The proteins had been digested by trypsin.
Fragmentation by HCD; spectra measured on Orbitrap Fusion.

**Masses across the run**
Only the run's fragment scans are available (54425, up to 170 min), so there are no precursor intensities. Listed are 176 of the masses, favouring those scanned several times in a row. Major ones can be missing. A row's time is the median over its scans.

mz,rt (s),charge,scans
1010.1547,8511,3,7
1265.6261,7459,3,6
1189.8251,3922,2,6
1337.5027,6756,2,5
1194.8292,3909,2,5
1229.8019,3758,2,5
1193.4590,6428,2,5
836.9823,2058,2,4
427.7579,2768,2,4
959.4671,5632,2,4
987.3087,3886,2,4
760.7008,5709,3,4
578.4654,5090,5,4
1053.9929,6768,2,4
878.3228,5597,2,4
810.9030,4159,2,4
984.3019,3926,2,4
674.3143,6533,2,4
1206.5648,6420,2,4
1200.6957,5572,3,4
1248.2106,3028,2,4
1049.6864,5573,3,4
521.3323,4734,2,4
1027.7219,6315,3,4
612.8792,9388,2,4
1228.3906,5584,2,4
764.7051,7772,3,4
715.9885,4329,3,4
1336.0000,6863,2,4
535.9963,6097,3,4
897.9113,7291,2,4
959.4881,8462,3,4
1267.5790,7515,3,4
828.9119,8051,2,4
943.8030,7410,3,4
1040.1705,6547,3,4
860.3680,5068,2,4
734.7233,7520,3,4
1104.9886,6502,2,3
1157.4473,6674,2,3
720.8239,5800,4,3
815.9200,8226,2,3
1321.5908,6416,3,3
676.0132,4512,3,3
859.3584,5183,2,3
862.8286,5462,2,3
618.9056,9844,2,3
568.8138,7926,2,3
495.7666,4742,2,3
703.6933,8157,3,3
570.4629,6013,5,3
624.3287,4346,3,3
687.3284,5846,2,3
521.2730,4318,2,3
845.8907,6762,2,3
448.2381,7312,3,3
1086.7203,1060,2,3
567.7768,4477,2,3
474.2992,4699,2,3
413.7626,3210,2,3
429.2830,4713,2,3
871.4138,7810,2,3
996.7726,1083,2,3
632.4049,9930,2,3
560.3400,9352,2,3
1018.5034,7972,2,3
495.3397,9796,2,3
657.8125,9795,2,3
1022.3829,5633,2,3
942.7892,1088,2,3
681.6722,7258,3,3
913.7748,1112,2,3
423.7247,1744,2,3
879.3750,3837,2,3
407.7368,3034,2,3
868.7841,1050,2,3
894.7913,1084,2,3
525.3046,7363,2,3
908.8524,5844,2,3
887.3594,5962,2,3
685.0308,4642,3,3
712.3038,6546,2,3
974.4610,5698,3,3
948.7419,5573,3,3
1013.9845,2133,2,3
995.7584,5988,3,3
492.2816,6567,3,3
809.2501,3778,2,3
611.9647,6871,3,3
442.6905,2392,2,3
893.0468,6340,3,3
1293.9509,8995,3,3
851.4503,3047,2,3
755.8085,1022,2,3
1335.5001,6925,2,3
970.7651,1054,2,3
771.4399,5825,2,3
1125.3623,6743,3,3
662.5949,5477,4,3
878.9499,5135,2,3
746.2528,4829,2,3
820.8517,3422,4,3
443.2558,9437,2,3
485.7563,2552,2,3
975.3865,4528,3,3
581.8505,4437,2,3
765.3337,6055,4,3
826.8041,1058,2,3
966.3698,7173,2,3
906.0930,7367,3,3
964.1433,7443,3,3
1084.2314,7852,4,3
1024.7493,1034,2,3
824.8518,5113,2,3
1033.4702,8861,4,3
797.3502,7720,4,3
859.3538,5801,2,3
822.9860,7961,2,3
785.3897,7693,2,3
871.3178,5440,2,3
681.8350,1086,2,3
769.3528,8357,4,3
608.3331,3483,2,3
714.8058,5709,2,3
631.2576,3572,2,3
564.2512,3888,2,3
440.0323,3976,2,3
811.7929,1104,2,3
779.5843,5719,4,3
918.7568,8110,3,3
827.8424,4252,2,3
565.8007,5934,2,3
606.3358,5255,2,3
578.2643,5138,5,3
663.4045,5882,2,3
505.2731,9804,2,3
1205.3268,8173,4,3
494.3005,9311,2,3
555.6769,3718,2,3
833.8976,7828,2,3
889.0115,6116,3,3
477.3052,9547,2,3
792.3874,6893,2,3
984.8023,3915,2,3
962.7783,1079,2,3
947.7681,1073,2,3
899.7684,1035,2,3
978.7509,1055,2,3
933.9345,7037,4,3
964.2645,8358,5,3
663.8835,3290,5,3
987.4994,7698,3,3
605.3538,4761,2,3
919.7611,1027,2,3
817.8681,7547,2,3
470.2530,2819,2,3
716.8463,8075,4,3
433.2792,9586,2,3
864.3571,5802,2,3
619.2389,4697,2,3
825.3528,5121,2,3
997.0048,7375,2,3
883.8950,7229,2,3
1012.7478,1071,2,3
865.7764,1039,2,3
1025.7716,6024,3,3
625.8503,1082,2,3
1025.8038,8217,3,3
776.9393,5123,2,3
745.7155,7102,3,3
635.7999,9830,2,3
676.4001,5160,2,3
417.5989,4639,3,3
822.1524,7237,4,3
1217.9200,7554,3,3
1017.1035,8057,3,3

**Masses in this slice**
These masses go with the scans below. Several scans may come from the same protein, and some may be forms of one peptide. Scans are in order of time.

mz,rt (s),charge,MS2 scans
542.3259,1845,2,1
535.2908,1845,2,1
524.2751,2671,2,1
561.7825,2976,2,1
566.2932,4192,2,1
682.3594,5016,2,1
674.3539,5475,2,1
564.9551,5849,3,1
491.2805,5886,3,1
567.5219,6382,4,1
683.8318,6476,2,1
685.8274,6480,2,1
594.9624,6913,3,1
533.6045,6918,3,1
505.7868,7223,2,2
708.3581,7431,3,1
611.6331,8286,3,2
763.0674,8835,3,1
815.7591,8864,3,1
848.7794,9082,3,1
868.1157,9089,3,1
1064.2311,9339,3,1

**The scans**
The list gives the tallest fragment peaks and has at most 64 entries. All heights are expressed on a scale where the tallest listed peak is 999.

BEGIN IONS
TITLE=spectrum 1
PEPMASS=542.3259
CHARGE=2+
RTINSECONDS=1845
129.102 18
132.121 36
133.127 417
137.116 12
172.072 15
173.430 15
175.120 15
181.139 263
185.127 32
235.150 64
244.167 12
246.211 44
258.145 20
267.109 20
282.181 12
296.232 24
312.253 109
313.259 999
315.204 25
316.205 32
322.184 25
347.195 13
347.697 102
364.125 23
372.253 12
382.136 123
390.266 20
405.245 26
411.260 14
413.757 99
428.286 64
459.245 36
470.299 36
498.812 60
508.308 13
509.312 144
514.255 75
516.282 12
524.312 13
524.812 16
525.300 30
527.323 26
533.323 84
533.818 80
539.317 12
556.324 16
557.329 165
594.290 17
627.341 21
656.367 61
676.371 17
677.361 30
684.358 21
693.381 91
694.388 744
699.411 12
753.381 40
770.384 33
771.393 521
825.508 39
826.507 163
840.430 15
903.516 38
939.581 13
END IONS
Sequences that fit:
1. SGLK[Label:2H(4)]HEDK[Label:2H(4)]R[Label:13C(6)] (99%)
From: SERPINE1 mRNA-binding protein 1 (SERBP1, Q8NC51)
Assignments: {"y(1)": 181.139, "internal LK[Label:2H(4)]": 246.211, "b(3)": 258.145, "internal HE": 267.109, "y(2)-NH3": 296.232, "y(2)": 313.259, "y(5)²⁺": 347.697, "internal HED-H2O": 364.125, "b(4)-H2O": 372.253, "internal HED": 382.136, "b(4)": 390.266, "y(6)-NH3²⁺": 405.245, "y(3)-NH3": 411.260, "y(6)²⁺": 413.757, "y(3)": 428.286, "y(7)²⁺": 470.299, "y(8)²⁺": 498.812, "b(5)-H2O": 509.312, "internal K[Label:2H(4)]HED": 514.255, "b(5)": 527.323, "prec-H2O²⁺": 533.323, "prec-NH3²⁺": 533.818, "y(4)-H2O": 539.317, "y(4)": 557.329, "b(6)": 656.367, "y(5)-H2O": 676.371, "y(5)-NH3": 677.361, "y(5)": 694.388, "b(7)-H2O": 753.381, "b(7)": 771.393, "y(6)": 826.507, "b(8)": 903.516}

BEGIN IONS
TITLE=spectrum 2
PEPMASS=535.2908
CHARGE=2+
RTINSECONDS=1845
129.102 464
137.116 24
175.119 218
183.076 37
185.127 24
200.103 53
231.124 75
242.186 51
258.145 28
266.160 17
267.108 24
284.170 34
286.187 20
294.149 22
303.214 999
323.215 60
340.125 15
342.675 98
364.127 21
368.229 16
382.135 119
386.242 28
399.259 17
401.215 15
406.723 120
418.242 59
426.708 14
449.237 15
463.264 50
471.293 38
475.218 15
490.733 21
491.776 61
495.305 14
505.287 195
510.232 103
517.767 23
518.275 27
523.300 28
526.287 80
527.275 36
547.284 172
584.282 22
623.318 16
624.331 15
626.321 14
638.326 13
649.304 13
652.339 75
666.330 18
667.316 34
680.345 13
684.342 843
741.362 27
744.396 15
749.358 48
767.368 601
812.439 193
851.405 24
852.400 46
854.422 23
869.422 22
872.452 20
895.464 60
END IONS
Relative to scan 1, this peptide measures about 14.07 Da lighter. The peaks in common include that scan's b(3). Shifted by that mass, divided by the ion's charge: that scan's y(6) to 812.439, y(6)²⁺ to 406.723, y(7)²⁺ to 463.264, y(8)²⁺ to 491.776.
Sequences that fit:
1. SGLKHEDKR (99%)
From: SERPINE1 mRNA-binding protein 1 (SERBP1, Q8NC51)
Assignments: {"y(1)": 175.119, "internal LK": 242.186, "b(3)": 258.145, "internal KH": 266.160, "internal HE": 267.108, "y(2)-NH3": 286.187, "y(2)": 303.214, "y(5)²⁺": 342.675, "internal HED-H2O": 364.127, "b(4)-H2O": 368.229, "internal HED": 382.135, "b(4)": 386.242, "y(3)-NH3": 401.215, "y(6)²⁺": 406.723, "y(3)": 418.242, "y(7)²⁺": 463.264, "y(8)²⁺": 491.776, "a(5)": 495.305, "b(5)-H2O": 505.287, "internal KHED": 510.232, "b(5)": 523.300, "prec-H2O²⁺": 526.287, "y(4)": 547.284, "b(6)": 652.339, "y(5)-H2O": 666.330, "y(5)-NH3": 667.316, "y(5)": 684.342, "b(7)-H2O": 749.358, "b(7)": 767.368, "y(6)": 812.439, "b(8)": 895.464}

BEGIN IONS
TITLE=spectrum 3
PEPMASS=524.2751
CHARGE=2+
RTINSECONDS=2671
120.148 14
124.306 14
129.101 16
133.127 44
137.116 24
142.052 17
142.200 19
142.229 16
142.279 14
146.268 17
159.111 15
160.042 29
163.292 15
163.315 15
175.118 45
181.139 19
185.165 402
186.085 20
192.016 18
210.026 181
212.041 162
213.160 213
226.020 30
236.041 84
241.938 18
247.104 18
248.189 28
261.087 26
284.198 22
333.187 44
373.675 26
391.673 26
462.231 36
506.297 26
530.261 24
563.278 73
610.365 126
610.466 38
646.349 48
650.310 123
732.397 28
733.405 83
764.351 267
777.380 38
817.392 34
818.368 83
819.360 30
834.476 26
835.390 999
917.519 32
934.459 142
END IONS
Sequences that fit:
1. IVANSTEASR (99%)
Assignments: {"y(1)": 175.118, "a(2)": 185.165, "internal AN": 186.085, "b(2)": 213.160, "b(3)": 284.198, "y(3)": 333.187, "y(7)-H2O²⁺": 373.675, "y(4)": 462.231, "y(5)": 563.278, "y(6)": 650.310, "y(7)": 764.351, "y(8)-NH3": 818.368, "y(8)": 835.390, "y(9)": 934.459}

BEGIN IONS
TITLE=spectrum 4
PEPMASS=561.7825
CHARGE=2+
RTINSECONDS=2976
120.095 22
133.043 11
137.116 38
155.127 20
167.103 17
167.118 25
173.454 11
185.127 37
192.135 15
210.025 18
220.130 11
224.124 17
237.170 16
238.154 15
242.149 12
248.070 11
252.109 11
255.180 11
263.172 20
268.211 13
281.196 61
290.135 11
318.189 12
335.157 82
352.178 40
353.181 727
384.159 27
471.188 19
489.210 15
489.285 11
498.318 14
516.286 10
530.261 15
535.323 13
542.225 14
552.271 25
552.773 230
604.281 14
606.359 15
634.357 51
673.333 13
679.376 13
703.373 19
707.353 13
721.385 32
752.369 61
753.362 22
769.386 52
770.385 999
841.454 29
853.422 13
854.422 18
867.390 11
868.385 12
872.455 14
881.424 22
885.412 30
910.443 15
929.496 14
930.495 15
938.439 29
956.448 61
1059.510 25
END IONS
Sequences that fit: no peptide assigned

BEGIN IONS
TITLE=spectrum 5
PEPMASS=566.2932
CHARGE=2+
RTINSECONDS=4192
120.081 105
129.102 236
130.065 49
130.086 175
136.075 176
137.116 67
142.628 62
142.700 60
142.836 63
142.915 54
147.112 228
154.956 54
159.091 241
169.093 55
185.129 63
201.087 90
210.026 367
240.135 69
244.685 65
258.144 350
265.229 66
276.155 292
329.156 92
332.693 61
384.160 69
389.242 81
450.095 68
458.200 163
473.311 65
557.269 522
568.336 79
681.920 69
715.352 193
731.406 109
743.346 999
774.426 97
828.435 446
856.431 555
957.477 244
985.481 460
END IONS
Sequences that fit:
1. RGDEVWIEK (99%)
Assignments: {"y(1)-H2O": 129.102, "y(1)-NH3": 130.086, "y(1)": 147.112, "W immonium": 159.091, "y(2)-H2O": 258.144, "y(2)": 276.155, "b(3)": 329.156, "y(3)": 389.242, "b(4)": 458.200, "b(5)": 557.269, "a(6)": 715.352, "b(6)": 743.346, "a(7)": 828.435, "b(7)": 856.431, "y(8)-H2O": 957.477, "b(8)": 985.481}

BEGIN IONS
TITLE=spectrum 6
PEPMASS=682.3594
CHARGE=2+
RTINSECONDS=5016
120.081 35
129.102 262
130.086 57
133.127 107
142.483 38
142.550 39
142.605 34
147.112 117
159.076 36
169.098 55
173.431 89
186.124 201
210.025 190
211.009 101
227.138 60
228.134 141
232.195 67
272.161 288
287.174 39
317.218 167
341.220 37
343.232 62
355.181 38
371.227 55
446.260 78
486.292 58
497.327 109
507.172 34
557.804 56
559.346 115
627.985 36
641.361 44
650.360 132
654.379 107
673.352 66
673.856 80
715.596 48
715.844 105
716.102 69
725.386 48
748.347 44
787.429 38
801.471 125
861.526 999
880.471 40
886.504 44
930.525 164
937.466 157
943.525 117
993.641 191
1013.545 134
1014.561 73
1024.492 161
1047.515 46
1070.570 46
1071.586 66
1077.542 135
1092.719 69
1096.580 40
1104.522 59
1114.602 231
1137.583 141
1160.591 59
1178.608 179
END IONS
Sequences that fit:
1. GKTM[Oxidation]EEILEGLK (99%)
Assignments: {"y(1)-H2O": 129.102, "y(1)-NH3": 130.086, "y(1)": 147.112, "b(2)-NH3": 169.098, "b(2)": 186.124, "b(3)": 287.174, "y(3)": 317.218, "y(4)": 446.260, "internal TM[Oxidation]EE": 507.172, "y(5)": 559.346, "prec-CH4SO²⁺": 650.360, "prec-H2O²⁺": 673.352, "prec-NH3²⁺": 673.856, "y(7)": 801.471, "y(8)": 930.525, "y(9)-CH4SO": 1013.545, "b(9)": 1047.515, "y(9)": 1077.542, "b(10)": 1104.522, "y(10)-CH4SO": 1114.602, "y(10)-H2O": 1160.591, "y(10)": 1178.608}

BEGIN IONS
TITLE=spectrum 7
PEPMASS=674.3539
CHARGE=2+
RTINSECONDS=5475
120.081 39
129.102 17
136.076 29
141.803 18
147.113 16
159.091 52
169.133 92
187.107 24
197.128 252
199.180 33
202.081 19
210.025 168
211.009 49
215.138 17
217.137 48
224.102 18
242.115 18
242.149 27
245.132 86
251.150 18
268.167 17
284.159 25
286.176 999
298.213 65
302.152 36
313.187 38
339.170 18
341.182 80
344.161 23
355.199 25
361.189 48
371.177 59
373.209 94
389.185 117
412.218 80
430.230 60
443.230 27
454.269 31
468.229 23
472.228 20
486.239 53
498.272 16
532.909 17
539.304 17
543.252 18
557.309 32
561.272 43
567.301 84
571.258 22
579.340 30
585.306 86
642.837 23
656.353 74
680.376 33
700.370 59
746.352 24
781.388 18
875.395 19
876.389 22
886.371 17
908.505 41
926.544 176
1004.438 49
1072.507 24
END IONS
Sequences that fit: unidentified

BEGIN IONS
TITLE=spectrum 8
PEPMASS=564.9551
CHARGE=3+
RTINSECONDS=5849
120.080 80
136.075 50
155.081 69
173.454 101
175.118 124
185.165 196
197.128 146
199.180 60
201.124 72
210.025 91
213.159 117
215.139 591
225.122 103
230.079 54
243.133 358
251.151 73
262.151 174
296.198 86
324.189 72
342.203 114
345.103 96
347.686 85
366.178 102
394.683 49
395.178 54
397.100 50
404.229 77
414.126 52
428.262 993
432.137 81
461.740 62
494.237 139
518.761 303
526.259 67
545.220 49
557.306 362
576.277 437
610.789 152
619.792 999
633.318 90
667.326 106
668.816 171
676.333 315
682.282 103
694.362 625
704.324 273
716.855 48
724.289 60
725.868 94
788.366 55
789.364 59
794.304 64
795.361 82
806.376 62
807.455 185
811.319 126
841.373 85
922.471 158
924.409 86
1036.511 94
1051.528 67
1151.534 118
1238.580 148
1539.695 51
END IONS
Sequences that fit:
1. ELVLSN[Deamidated]NDLHEPGVR (98%)
Assignments: {"internal PG": 155.081, "y(1)": 175.118, "internal LV-CO": 185.165, "internal LS": 201.124, "internal LV": 213.159, "a(2)": 215.139, "b(2)-H2O": 225.122, "internal N[Deamidated]N": 230.079, "b(2)": 243.133, "internal LH": 251.151, "b(3)-H2O": 324.189, "b(3)": 342.203, "internal N[Deamidated]ND": 345.103, "y(6)²⁺": 347.686, "internal DLH": 366.178, "y(7)²⁺": 404.229, "y(4)": 428.262, "internal SN[Deamidated]ND": 432.137, "y(8)²⁺": 461.740, "y(9)²⁺": 518.761, "y(5)": 557.306, "y(10)²⁺": 576.277, "y(11)-H2O²⁺": 610.789, "y(11)²⁺": 619.792, "y(12)-H2O²⁺": 667.326, "y(12)²⁺": 676.333, "y(6)": 694.362, "y(13)-H2O²⁺": 716.855, "y(13)²⁺": 725.868, "y(7)": 807.455, "y(8)": 922.471, "y(9)": 1036.511, "y(10)": 1151.534, "y(11)": 1238.580}

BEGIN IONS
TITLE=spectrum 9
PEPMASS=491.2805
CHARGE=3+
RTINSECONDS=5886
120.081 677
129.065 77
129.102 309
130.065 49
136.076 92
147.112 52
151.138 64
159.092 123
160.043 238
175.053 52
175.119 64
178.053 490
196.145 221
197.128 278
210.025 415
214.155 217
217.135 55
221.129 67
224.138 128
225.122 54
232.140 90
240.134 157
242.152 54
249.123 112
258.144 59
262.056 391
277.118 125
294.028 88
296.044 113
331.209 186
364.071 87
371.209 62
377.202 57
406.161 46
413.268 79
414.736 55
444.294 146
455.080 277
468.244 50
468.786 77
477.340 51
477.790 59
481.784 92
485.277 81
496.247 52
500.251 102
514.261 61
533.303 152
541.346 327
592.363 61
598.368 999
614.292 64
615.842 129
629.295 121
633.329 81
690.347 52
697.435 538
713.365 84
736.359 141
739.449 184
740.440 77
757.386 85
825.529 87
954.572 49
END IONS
Sequences that fit:
1. QIFEEKVGPLVGR (99%)
Assignments: {"F immonium": 120.081, "y(1)": 175.119, "a(2)": 214.155, "b(2)-H2O": 224.138, "b(2)-NH3": 225.122, "y(2)": 232.140, "internal EK-H2O": 240.134, "b(2)": 242.152, "internal FE-CO": 249.123, "internal EK": 258.144, "internal FE": 277.118, "y(3)": 331.209, "b(3)-H2O": 371.209, "internal FEE": 406.161, "y(8)²⁺": 413.268, "y(4)": 444.294, "y(9)-H2O²⁺": 468.786, "y(9)²⁺": 477.790, "prec-H2O³⁺": 485.277, "b(4)-H2O": 500.251, "y(10)-H2O²⁺": 533.303, "y(5)": 541.346, "y(6)": 598.368, "y(11)²⁺": 615.842, "b(5)-H2O": 629.295, "y(7)": 697.435, "b(6)-H2O": 757.386, "y(8)": 825.529, "y(9)": 954.572}

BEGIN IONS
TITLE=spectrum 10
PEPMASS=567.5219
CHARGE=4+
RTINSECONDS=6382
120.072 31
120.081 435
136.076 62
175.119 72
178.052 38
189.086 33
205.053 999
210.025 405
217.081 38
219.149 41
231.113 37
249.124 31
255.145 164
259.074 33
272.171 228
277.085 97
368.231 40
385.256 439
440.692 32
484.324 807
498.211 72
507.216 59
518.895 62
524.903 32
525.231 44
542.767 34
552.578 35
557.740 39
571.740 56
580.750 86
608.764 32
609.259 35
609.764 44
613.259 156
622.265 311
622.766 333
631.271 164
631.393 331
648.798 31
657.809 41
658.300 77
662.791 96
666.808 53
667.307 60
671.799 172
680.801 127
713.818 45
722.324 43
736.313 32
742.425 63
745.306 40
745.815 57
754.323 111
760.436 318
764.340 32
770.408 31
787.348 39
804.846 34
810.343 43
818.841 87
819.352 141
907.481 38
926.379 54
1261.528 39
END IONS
Sequences that fit:
1. ESGEKEEHSFTVM[Oxidation]EFVLPR (99%)
Assignments: {"F immonium": 120.081, "y(1)": 175.119, "a(2)": 189.086, "b(2)": 217.081, "internal FT-H2O": 231.113, "internal FT": 249.124, "y(2)-NH3": 255.145, "internal M[Oxidation]E-H2O": 259.074, "y(2)": 272.171, "internal M[Oxidation]E": 277.085, "y(3)-NH3": 368.231, "y(3)": 385.256, "y(4)": 484.324, "b(9)-H2O²⁺": 498.211, "b(9)²⁺": 507.216, "b(10)-H2O²⁺": 571.740, "b(10)²⁺": 580.750, "b(11)-H2O²⁺": 622.265, "b(11)-NH3²⁺": 622.766, "b(11)²⁺": 631.271, "y(5)": 631.393, "b(12)-H2O²⁺": 671.799, "b(12)²⁺": 680.801, "y(6)-H2O": 742.425, "b(13)-H2O²⁺": 745.306, "b(13)-NH3²⁺": 745.815, "b(13)²⁺": 754.323, "y(6)": 760.436, "b(14)²⁺": 818.841, "y(7)": 907.481, "b(8)": 926.379, "b(11)": 1261.528}

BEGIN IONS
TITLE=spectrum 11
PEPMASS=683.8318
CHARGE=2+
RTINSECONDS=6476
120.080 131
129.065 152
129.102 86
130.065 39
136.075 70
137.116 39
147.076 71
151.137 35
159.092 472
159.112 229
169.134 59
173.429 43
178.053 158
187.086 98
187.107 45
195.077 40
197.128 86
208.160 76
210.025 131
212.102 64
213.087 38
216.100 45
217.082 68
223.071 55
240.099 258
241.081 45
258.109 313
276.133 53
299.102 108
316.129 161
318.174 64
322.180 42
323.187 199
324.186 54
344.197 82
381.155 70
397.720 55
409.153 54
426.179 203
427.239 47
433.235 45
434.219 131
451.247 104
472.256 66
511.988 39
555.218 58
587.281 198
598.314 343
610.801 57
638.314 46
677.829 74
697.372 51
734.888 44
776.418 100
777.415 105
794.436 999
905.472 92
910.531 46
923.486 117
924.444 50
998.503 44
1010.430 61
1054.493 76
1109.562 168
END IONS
Sequences that fit:
1. EQWEPVFQDGK[Label:2H(4)] (99%)
Assignments: {"F immonium": 120.080, "y(1)": 151.137, "W immonium": 159.092, "internal PV-CO": 169.134, "internal PV": 197.128, "y(2)": 208.160, "b(2)-H2O": 240.099, "b(2)-NH3": 241.081, "b(2)": 258.109, "internal FQ": 276.133, "internal WE": 316.129, "y(3)": 323.187, "internal PVF": 344.197, "y(7)²⁺": 397.720, "b(3)-H2O": 426.179, "y(4)-H2O": 433.235, "y(4)-NH3": 434.219, "y(4)": 451.247, "internal PVFQ": 472.256, "b(4)-H2O": 555.218, "internal PVFQD": 587.281, "y(5)": 598.314, "y(10)-NH3²⁺": 610.801, "y(7)-H2O": 776.418, "y(7)-NH3": 777.415, "y(7)": 794.436, "y(8)-H2O": 905.472, "y(8)": 923.486, "y(9)": 1109.562}

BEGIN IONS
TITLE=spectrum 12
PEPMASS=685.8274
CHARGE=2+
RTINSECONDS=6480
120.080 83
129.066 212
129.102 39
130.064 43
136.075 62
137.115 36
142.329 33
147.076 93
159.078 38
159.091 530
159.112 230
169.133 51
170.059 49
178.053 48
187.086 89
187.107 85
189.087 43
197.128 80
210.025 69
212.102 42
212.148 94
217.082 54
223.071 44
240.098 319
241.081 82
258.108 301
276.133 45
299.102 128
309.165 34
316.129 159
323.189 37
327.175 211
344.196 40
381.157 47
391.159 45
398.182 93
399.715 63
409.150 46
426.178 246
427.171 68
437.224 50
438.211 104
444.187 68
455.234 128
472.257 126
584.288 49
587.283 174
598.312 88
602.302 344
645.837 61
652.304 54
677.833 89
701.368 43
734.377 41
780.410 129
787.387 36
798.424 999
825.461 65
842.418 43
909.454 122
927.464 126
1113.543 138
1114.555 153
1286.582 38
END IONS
Against scan 11, this peptide measures about 3.99 Da heavier. Recurring here: that scan's b(2). Moved by the same mass: that scan's y(2) to 212.148, y(3) to 327.175, y(4) to 455.234, y(5) to 602.302, y(7) to 798.424.
Sequences that fit:
1. EQWEPVFQDGK[Label:13C(6)15N(2)] (99%)
Assignments: {"F immonium": 120.080, "y(1)-H2O": 137.115, "W immonium": 159.091, "internal PV-CO": 169.133, "internal PV": 197.128, "y(2)": 212.148, "b(2)-H2O": 240.098, "b(2)-NH3": 241.081, "b(2)": 258.108, "internal FQ": 276.133, "y(3)-H2O": 309.165, "internal WE": 316.129, "y(3)": 327.175, "internal PVF": 344.196, "internal FQD": 391.159, "y(7)²⁺": 399.715, "b(3)-H2O": 426.178, "y(4)-H2O": 437.224, "y(4)-NH3": 438.211, "b(3)": 444.187, "y(4)": 455.234, "internal PVFQ": 472.257, "y(5)-H2O": 584.288, "internal PVFQD": 587.283, "y(5)": 602.302, "y(6)": 701.368, "y(7)-H2O": 780.410, "y(7)": 798.424, "y(8)-H2O": 909.454, "y(8)": 927.464, "y(9)": 1113.543, "y(9) M+1": 1114.555}

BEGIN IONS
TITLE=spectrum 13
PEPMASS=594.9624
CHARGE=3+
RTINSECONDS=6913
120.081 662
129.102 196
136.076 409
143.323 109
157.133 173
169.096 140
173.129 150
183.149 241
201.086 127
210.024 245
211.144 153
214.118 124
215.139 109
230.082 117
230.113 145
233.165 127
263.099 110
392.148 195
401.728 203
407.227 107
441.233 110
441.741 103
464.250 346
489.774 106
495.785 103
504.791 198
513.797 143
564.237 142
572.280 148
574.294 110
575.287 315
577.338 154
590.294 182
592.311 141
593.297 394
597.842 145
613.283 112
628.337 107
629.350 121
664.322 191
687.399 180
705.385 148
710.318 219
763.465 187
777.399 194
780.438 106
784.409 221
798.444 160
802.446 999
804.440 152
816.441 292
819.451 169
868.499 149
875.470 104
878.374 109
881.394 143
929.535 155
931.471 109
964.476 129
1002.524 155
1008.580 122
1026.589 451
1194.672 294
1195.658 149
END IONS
Sequences that fit:
1. QM[Oxidation]SFSLAAEPIQGPYK (99%)
Assignments: {"F immonium": 120.081, "y(1)-H2O": 129.102, "Y immonium": 136.076, "y(7)²⁺": 401.728, "y(3)": 407.227, "y(4)": 464.250, "y(5)-NH3": 575.287, "y(5)": 592.311, "y(12)-H2O²⁺": 628.337, "y(6)": 705.385, "b(6)": 710.318, "y(7)": 802.446, "y(8)": 931.471, "y(9)": 1002.524}

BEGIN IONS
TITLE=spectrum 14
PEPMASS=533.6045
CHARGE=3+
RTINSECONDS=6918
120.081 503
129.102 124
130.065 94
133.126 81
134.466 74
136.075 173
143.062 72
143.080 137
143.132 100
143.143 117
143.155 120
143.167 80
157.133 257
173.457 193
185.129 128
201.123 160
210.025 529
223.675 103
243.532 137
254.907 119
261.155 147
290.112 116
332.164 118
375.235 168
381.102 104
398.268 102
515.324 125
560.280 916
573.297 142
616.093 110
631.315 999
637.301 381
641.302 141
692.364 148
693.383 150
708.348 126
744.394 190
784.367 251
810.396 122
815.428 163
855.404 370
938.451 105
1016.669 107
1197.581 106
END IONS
Sequences that fit:
1. ALM[Oxidation]AYAFALAGNQNK (99%)
Assignments: {"F immonium": 120.081, "y(1)-H2O": 129.102, "Y immonium": 136.075, "a(2)": 157.133, "b(2)": 185.129, "y(2)": 261.155, "b(3)": 332.164, "y(5)": 560.280, "y(6)": 631.315, "b(6)": 637.301, "y(7)": 744.394, "b(7)": 784.367, "y(8)": 815.428, "b(8)": 855.404}

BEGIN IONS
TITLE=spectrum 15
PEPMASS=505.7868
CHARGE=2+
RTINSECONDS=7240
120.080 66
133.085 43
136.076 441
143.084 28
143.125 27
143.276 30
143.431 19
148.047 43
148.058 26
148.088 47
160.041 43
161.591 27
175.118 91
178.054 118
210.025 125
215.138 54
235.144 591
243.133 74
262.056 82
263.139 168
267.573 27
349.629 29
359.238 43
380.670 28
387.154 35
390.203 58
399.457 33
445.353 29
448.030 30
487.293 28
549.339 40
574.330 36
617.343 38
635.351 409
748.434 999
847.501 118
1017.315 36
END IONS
Sequences that fit:
1. YVIEFIAR (99%)
Assignments: {"F immonium": 120.080, "Y immonium": 136.076, "y(1)": 175.118, "internal IE-CO": 215.138, "a(2)": 235.144, "internal IE": 243.133, "b(2)": 263.139, "y(3)": 359.238, "internal IEF": 390.203, "y(5)-H2O": 617.343, "y(5)": 635.351, "y(6)": 748.434, "y(7)": 847.501}

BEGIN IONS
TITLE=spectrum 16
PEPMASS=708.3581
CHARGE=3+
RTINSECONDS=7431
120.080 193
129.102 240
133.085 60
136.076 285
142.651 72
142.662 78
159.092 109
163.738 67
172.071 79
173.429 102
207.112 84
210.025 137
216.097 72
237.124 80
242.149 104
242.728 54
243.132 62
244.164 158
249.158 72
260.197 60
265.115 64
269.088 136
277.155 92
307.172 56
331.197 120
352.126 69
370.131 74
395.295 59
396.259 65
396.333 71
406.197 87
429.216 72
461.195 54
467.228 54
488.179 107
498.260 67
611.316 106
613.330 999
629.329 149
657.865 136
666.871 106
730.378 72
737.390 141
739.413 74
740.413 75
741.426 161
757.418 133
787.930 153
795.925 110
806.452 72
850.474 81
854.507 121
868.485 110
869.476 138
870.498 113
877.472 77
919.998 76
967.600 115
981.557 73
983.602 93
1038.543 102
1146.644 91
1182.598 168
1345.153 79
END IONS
Sequences that fit:
1. NGNTYLEWYLQKPGQSPK (90%)
Assignments: {"y(1)-H2O": 129.102, "Y immonium": 136.076, "W immonium": 159.092, "b(2)": 172.071, "y(2)": 244.164, "b(3)-NH3": 269.088, "y(6)²⁺": 307.172, "y(3)": 331.197, "b(4)-NH3": 370.131, "internal YLE": 406.197, "internal LEW": 429.216, "y(5)-H2O": 498.260, "y(6)": 613.330, "y(7)": 741.426, "y(8)": 869.476}

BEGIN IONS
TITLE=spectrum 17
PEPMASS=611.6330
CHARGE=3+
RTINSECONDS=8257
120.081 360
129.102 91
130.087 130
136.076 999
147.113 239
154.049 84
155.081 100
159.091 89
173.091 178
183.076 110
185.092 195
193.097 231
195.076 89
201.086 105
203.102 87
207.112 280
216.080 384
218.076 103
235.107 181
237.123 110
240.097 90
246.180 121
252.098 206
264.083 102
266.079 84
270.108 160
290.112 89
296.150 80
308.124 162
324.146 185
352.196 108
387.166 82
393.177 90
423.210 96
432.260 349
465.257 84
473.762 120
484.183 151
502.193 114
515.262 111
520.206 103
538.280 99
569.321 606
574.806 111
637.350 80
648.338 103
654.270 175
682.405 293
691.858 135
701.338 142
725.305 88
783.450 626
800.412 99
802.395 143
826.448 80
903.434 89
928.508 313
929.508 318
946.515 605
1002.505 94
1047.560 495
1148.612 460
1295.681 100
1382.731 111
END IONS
Sequences that fit:
1. TSGYTFTEYTIHWVK (99%)
Assignments: {"F immonium": 120.081, "y(1)-H2O": 129.102, "y(1)-NH3": 130.087, "Y immonium": 136.076, "y(1)": 147.113, "W immonium": 159.091, "y(2)": 246.180, "internal SGY-H2O": 290.112, "internal HW-CO": 296.150, "internal SGY": 308.124, "internal HW": 324.146, "internal TIH": 352.196, "y(3)": 432.260, "y(7)²⁺": 473.762, "internal YTIH": 515.262, "y(8)²⁺": 538.280, "y(4)": 569.321, "y(5)": 682.405, "y(6)": 783.450, "y(7)-H2O": 928.508, "y(7)-H2O M+1": 929.508, "y(7)": 946.515}

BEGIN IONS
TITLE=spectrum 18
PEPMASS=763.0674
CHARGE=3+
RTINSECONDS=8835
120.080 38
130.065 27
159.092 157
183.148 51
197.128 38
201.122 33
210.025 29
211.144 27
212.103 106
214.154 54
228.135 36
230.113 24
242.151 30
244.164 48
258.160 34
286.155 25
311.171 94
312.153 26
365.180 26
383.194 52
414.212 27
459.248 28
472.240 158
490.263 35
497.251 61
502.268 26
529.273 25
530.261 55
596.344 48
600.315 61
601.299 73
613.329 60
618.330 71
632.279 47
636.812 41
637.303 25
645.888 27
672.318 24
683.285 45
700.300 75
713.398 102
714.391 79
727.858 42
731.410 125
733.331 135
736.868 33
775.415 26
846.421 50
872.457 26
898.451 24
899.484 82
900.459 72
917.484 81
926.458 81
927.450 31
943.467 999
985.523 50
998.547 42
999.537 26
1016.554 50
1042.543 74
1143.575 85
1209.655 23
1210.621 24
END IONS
Sequences that fit:
1. QLSAFAIWVQTVPLTC[Carbamidomethyl]NNPK (99%)
Assignments: {"F immonium": 120.080, "W immonium": 159.092, "internal PL-CO": 183.148, "internal VP": 197.128, "internal LS": 201.122, "internal PL": 211.144, "internal NP": 212.103, "a(2)": 214.154, "internal VQ": 228.135, "internal QT": 230.113, "b(2)": 242.151, "y(2)": 244.164, "internal WV-CO": 258.160, "internal WV": 286.155, "b(3)-H2O": 311.171, "b(3)-NH3": 312.153, "b(4)-NH3": 383.194, "internal WVQ": 414.212, "y(8)²⁺": 472.240, "b(5)-H2O": 529.273, "b(5)-NH3": 530.261, "b(6)-H2O": 600.315, "b(6)-NH3": 601.299, "b(6)": 618.330, "y(5)": 632.279, "b(7)-H2O": 713.398, "b(7)-NH3": 714.391, "b(7)": 731.410, "y(6)": 733.331, "y(7)": 846.421, "b(8)-H2O": 899.484, "b(8)-NH3": 900.459, "b(8)": 917.484, "y(8)-NH3": 926.458, "y(8)": 943.467, "b(9)-H2O": 998.547, "b(9)-NH3": 999.537, "b(9)": 1016.554, "y(9)": 1042.543, "y(10)": 1143.575}

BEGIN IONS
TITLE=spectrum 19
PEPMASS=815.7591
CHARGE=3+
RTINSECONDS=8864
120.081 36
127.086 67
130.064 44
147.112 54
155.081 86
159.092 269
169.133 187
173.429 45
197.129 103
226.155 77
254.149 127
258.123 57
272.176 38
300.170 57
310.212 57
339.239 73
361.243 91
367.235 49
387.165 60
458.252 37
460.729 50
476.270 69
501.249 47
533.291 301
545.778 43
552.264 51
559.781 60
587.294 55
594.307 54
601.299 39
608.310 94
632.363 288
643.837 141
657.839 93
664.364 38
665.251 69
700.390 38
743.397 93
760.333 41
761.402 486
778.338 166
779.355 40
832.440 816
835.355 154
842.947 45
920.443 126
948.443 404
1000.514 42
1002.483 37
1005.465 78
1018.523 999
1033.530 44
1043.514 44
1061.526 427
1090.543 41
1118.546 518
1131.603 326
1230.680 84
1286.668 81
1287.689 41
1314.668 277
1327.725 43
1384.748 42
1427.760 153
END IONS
Sequences that fit:
1. GPDEEHLGILGPVIWAEVGDTIK (99%)
Assignments: {"a(2)": 127.086, "y(1)": 147.112, "b(2)": 155.081, "W immonium": 159.092, "internal PV-CO": 169.133, "internal PV": 197.129, "internal GPV": 254.149, "internal WA": 258.123, "internal IW-CO": 272.176, "internal IW": 300.170, "internal PVI": 310.212, "y(3)": 361.243, "internal LGPV": 367.235, "internal WAE": 387.165, "y(4)": 476.270, "y(9)-NH3²⁺": 501.249, "y(5)": 533.291, "b(11)²⁺": 559.781, "b(12)²⁺": 608.310, "y(6)": 632.363, "b(13)²⁺": 657.839, "y(12)²⁺": 664.364, "b(6)": 665.251, "y(7)-H2O": 743.397, "b(7)-H2O": 760.333, "y(7)": 761.402, "b(7)": 778.338, "y(8)": 832.440, "b(8)": 835.355, "b(16)²⁺": 842.947, "a(9)": 920.443, "b(9)": 948.443, "y(9)-H2O": 1000.514, "y(9)": 1018.523, "a(10)": 1033.530, "b(10)-H2O": 1043.514, "b(10)": 1061.526, "b(11)": 1118.546, "y(10)": 1131.603, "y(11)": 1230.680, "a(13)": 1286.668, "b(13)": 1314.668, "y(12)": 1327.725, "y(13)": 1384.748, "b(14)": 1427.760}

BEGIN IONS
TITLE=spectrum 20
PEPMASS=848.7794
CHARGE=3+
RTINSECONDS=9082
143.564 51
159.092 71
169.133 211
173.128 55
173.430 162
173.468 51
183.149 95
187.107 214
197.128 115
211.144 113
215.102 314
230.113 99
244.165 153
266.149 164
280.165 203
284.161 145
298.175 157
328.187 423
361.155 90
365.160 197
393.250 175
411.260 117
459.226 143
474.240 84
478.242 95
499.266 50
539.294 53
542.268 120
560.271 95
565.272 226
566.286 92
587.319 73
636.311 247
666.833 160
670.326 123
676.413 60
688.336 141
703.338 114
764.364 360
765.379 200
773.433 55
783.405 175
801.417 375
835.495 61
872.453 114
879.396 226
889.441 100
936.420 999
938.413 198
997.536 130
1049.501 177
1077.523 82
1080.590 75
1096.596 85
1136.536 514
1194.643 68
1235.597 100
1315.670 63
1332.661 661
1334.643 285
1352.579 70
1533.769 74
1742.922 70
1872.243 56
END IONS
Sequences that fit:
1. GVLM[Oxidation]TQSPLSLPVRLGDQASISCR (85%)
2. none of these (15%)
Assignments: {"internal SPL-H2O": 280.165, "internal SPL": 298.175, "y(3)": 365.160, "internal PLSL": 411.260, "y(4)": 478.242, "y(5)": 565.272, "y(6)": 636.311, "y(7)": 764.364, "y(15)²⁺": 801.417, "y(8)": 879.396, "y(9)": 936.420, "y(10)": 1049.501}

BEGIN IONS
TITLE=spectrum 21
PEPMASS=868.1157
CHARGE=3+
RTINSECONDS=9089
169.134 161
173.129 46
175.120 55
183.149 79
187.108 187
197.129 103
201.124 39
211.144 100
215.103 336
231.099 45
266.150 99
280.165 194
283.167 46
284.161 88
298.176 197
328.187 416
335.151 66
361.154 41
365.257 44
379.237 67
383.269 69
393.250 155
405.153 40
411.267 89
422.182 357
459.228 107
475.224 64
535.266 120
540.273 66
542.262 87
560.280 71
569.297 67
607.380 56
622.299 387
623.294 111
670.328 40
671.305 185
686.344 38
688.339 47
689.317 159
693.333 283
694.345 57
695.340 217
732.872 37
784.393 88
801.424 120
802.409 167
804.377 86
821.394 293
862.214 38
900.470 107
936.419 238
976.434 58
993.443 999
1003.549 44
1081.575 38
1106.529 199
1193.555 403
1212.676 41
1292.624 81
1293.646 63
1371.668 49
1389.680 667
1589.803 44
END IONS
Sequences that fit:
1. DILMTQTPLSLPVSLGDQASISC[Carbamidomethyl]R (99%)
Assignments: {"internal PV-CO": 169.134, "y(1)": 175.120, "internal PL-CO": 183.149, "internal VS": 187.108, "internal PV": 197.129, "a(2)": 201.124, "internal PL": 211.144, "internal PVS-H2O": 266.150, "internal PLS-H2O": 280.165, "internal PVS": 284.161, "internal PLS": 298.176, "y(2)": 335.151, "internal MTQ": 361.154, "y(3)-NH3": 405.153, "y(3)": 422.182, "y(4)": 535.266, "internal PVSLGD": 569.297, "internal PLSLPV": 607.380, "y(5)": 622.299, "y(13)-H2O²⁺": 686.344, "y(6)": 693.333, "y(13)²⁺": 695.340, "y(7)-NH3": 804.377, "y(7)": 821.394, "y(17)²⁺": 900.470, "y(8)": 936.419, "y(9)": 993.443, "y(10)": 1106.529, "y(11)": 1193.555, "y(12)": 1292.624, "y(13)-H2O": 1371.668, "y(13)": 1389.680, "y(15)": 1589.803}

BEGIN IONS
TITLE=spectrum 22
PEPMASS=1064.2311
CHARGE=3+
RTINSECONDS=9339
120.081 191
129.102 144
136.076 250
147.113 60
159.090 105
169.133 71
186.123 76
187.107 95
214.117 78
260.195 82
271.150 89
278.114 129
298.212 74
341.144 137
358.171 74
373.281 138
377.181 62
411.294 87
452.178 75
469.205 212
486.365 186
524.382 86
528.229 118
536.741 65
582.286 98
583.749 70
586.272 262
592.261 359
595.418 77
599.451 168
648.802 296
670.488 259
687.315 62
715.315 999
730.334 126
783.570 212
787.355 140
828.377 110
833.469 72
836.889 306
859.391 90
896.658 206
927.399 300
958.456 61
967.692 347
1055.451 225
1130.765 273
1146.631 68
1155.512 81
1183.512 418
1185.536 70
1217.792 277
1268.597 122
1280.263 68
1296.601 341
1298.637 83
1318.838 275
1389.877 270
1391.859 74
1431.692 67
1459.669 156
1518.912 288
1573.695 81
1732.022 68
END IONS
Sequences that fit:
1. NRWEEPDQQLYNVEATSYALLALLLLK (99%)
Assignments: {"y(1)-H2O": 129.102, "Y immonium": 136.076, "y(1)": 147.113, "W immonium": 159.090, "internal NV-CO": 186.123, "internal NV": 214.117, "y(2)": 260.195, "b(2)": 271.150, "internal YN": 278.114, "internal ALL": 298.212, "internal PDQ": 341.144, "y(3)": 373.281, "internal YNV": 377.181, "internal LLAL": 411.294, "internal PDQQ": 469.205, "y(4)": 486.365, "b(8)²⁺": 528.229, "internal PDQQL": 582.286, "b(9)-NH3²⁺": 583.749, "b(4)": 586.272, "b(9)²⁺": 592.261, "y(5)": 599.451, "b(10)²⁺": 648.802, "y(6)": 670.488, "b(5)": 715.315, "b(11)²⁺": 730.334, "y(7)": 783.570, "b(12)²⁺": 787.355, "b(13)-NH3²⁺": 828.377, "b(13)²⁺": 836.889, "y(8)": 896.658, "b(7)": 927.399, "y(9)": 967.692, "b(8)": 1055.451, "y(10)": 1130.765, "a(9)": 1155.512, "b(9)": 1183.512, "y(11)": 1217.792, "a(10)": 1268.597, "b(10)": 1296.601, "y(12)": 1318.838, "y(13)": 1389.877, "b(11)": 1459.669, "y(14)": 1518.912, "b(12)": 1573.695, "y(16)": 1732.022}

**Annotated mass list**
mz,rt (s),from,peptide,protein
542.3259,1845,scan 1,SGLK[Label:2H(4)]HEDK[Label:2H(4)]R[Label:13C(6)],SERBP1
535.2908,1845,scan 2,SGLKHEDKR,SERBP1
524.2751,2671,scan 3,IVANSTEASR,-
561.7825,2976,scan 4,unlabelled,-
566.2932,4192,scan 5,RGDEVWIEK,-
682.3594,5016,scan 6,GKTM[Oxidation]EEILEGLK,-
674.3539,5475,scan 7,unlabelled,-
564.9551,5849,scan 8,ELVLSN[Deamidated]NDLHEPGVR,-
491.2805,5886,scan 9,QIFEEKVGPLVGR,-
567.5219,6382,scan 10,ESGEKEEHSFTVM[Oxidation]EFVLPR,-
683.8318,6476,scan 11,EQWEPVFQDGK[Label:2H(4)],-
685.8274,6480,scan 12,EQWEPVFQDGK[Label:13C(6)15N(2)],-
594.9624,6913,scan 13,QM[Oxidation]SFSLAAEPIQGPYK,-
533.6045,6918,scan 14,ALM[Oxidation]AYAFALAGNQNK,-
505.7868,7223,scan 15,YVIEFIAR,-
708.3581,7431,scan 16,NGNTYLEWYLQKPGQSPK,-
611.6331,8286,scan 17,TSGYTFTEYTIHWVK,-
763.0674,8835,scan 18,QLSAFAIWVQTVPLTC[Carbamidomethyl]NNPK,-
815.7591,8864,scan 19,GPDEEHLGILGPVIWAEVGDTIK,-
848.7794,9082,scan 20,GVLM[Oxidation]TQSPLSLPVRLGDQASISCR,-
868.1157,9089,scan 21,DILMTQTPLSLPVSLGDQASISC[Carbamidomethyl]R,-
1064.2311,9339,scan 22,NRWEEPDQQLYNVEATSYALLALLLLK,-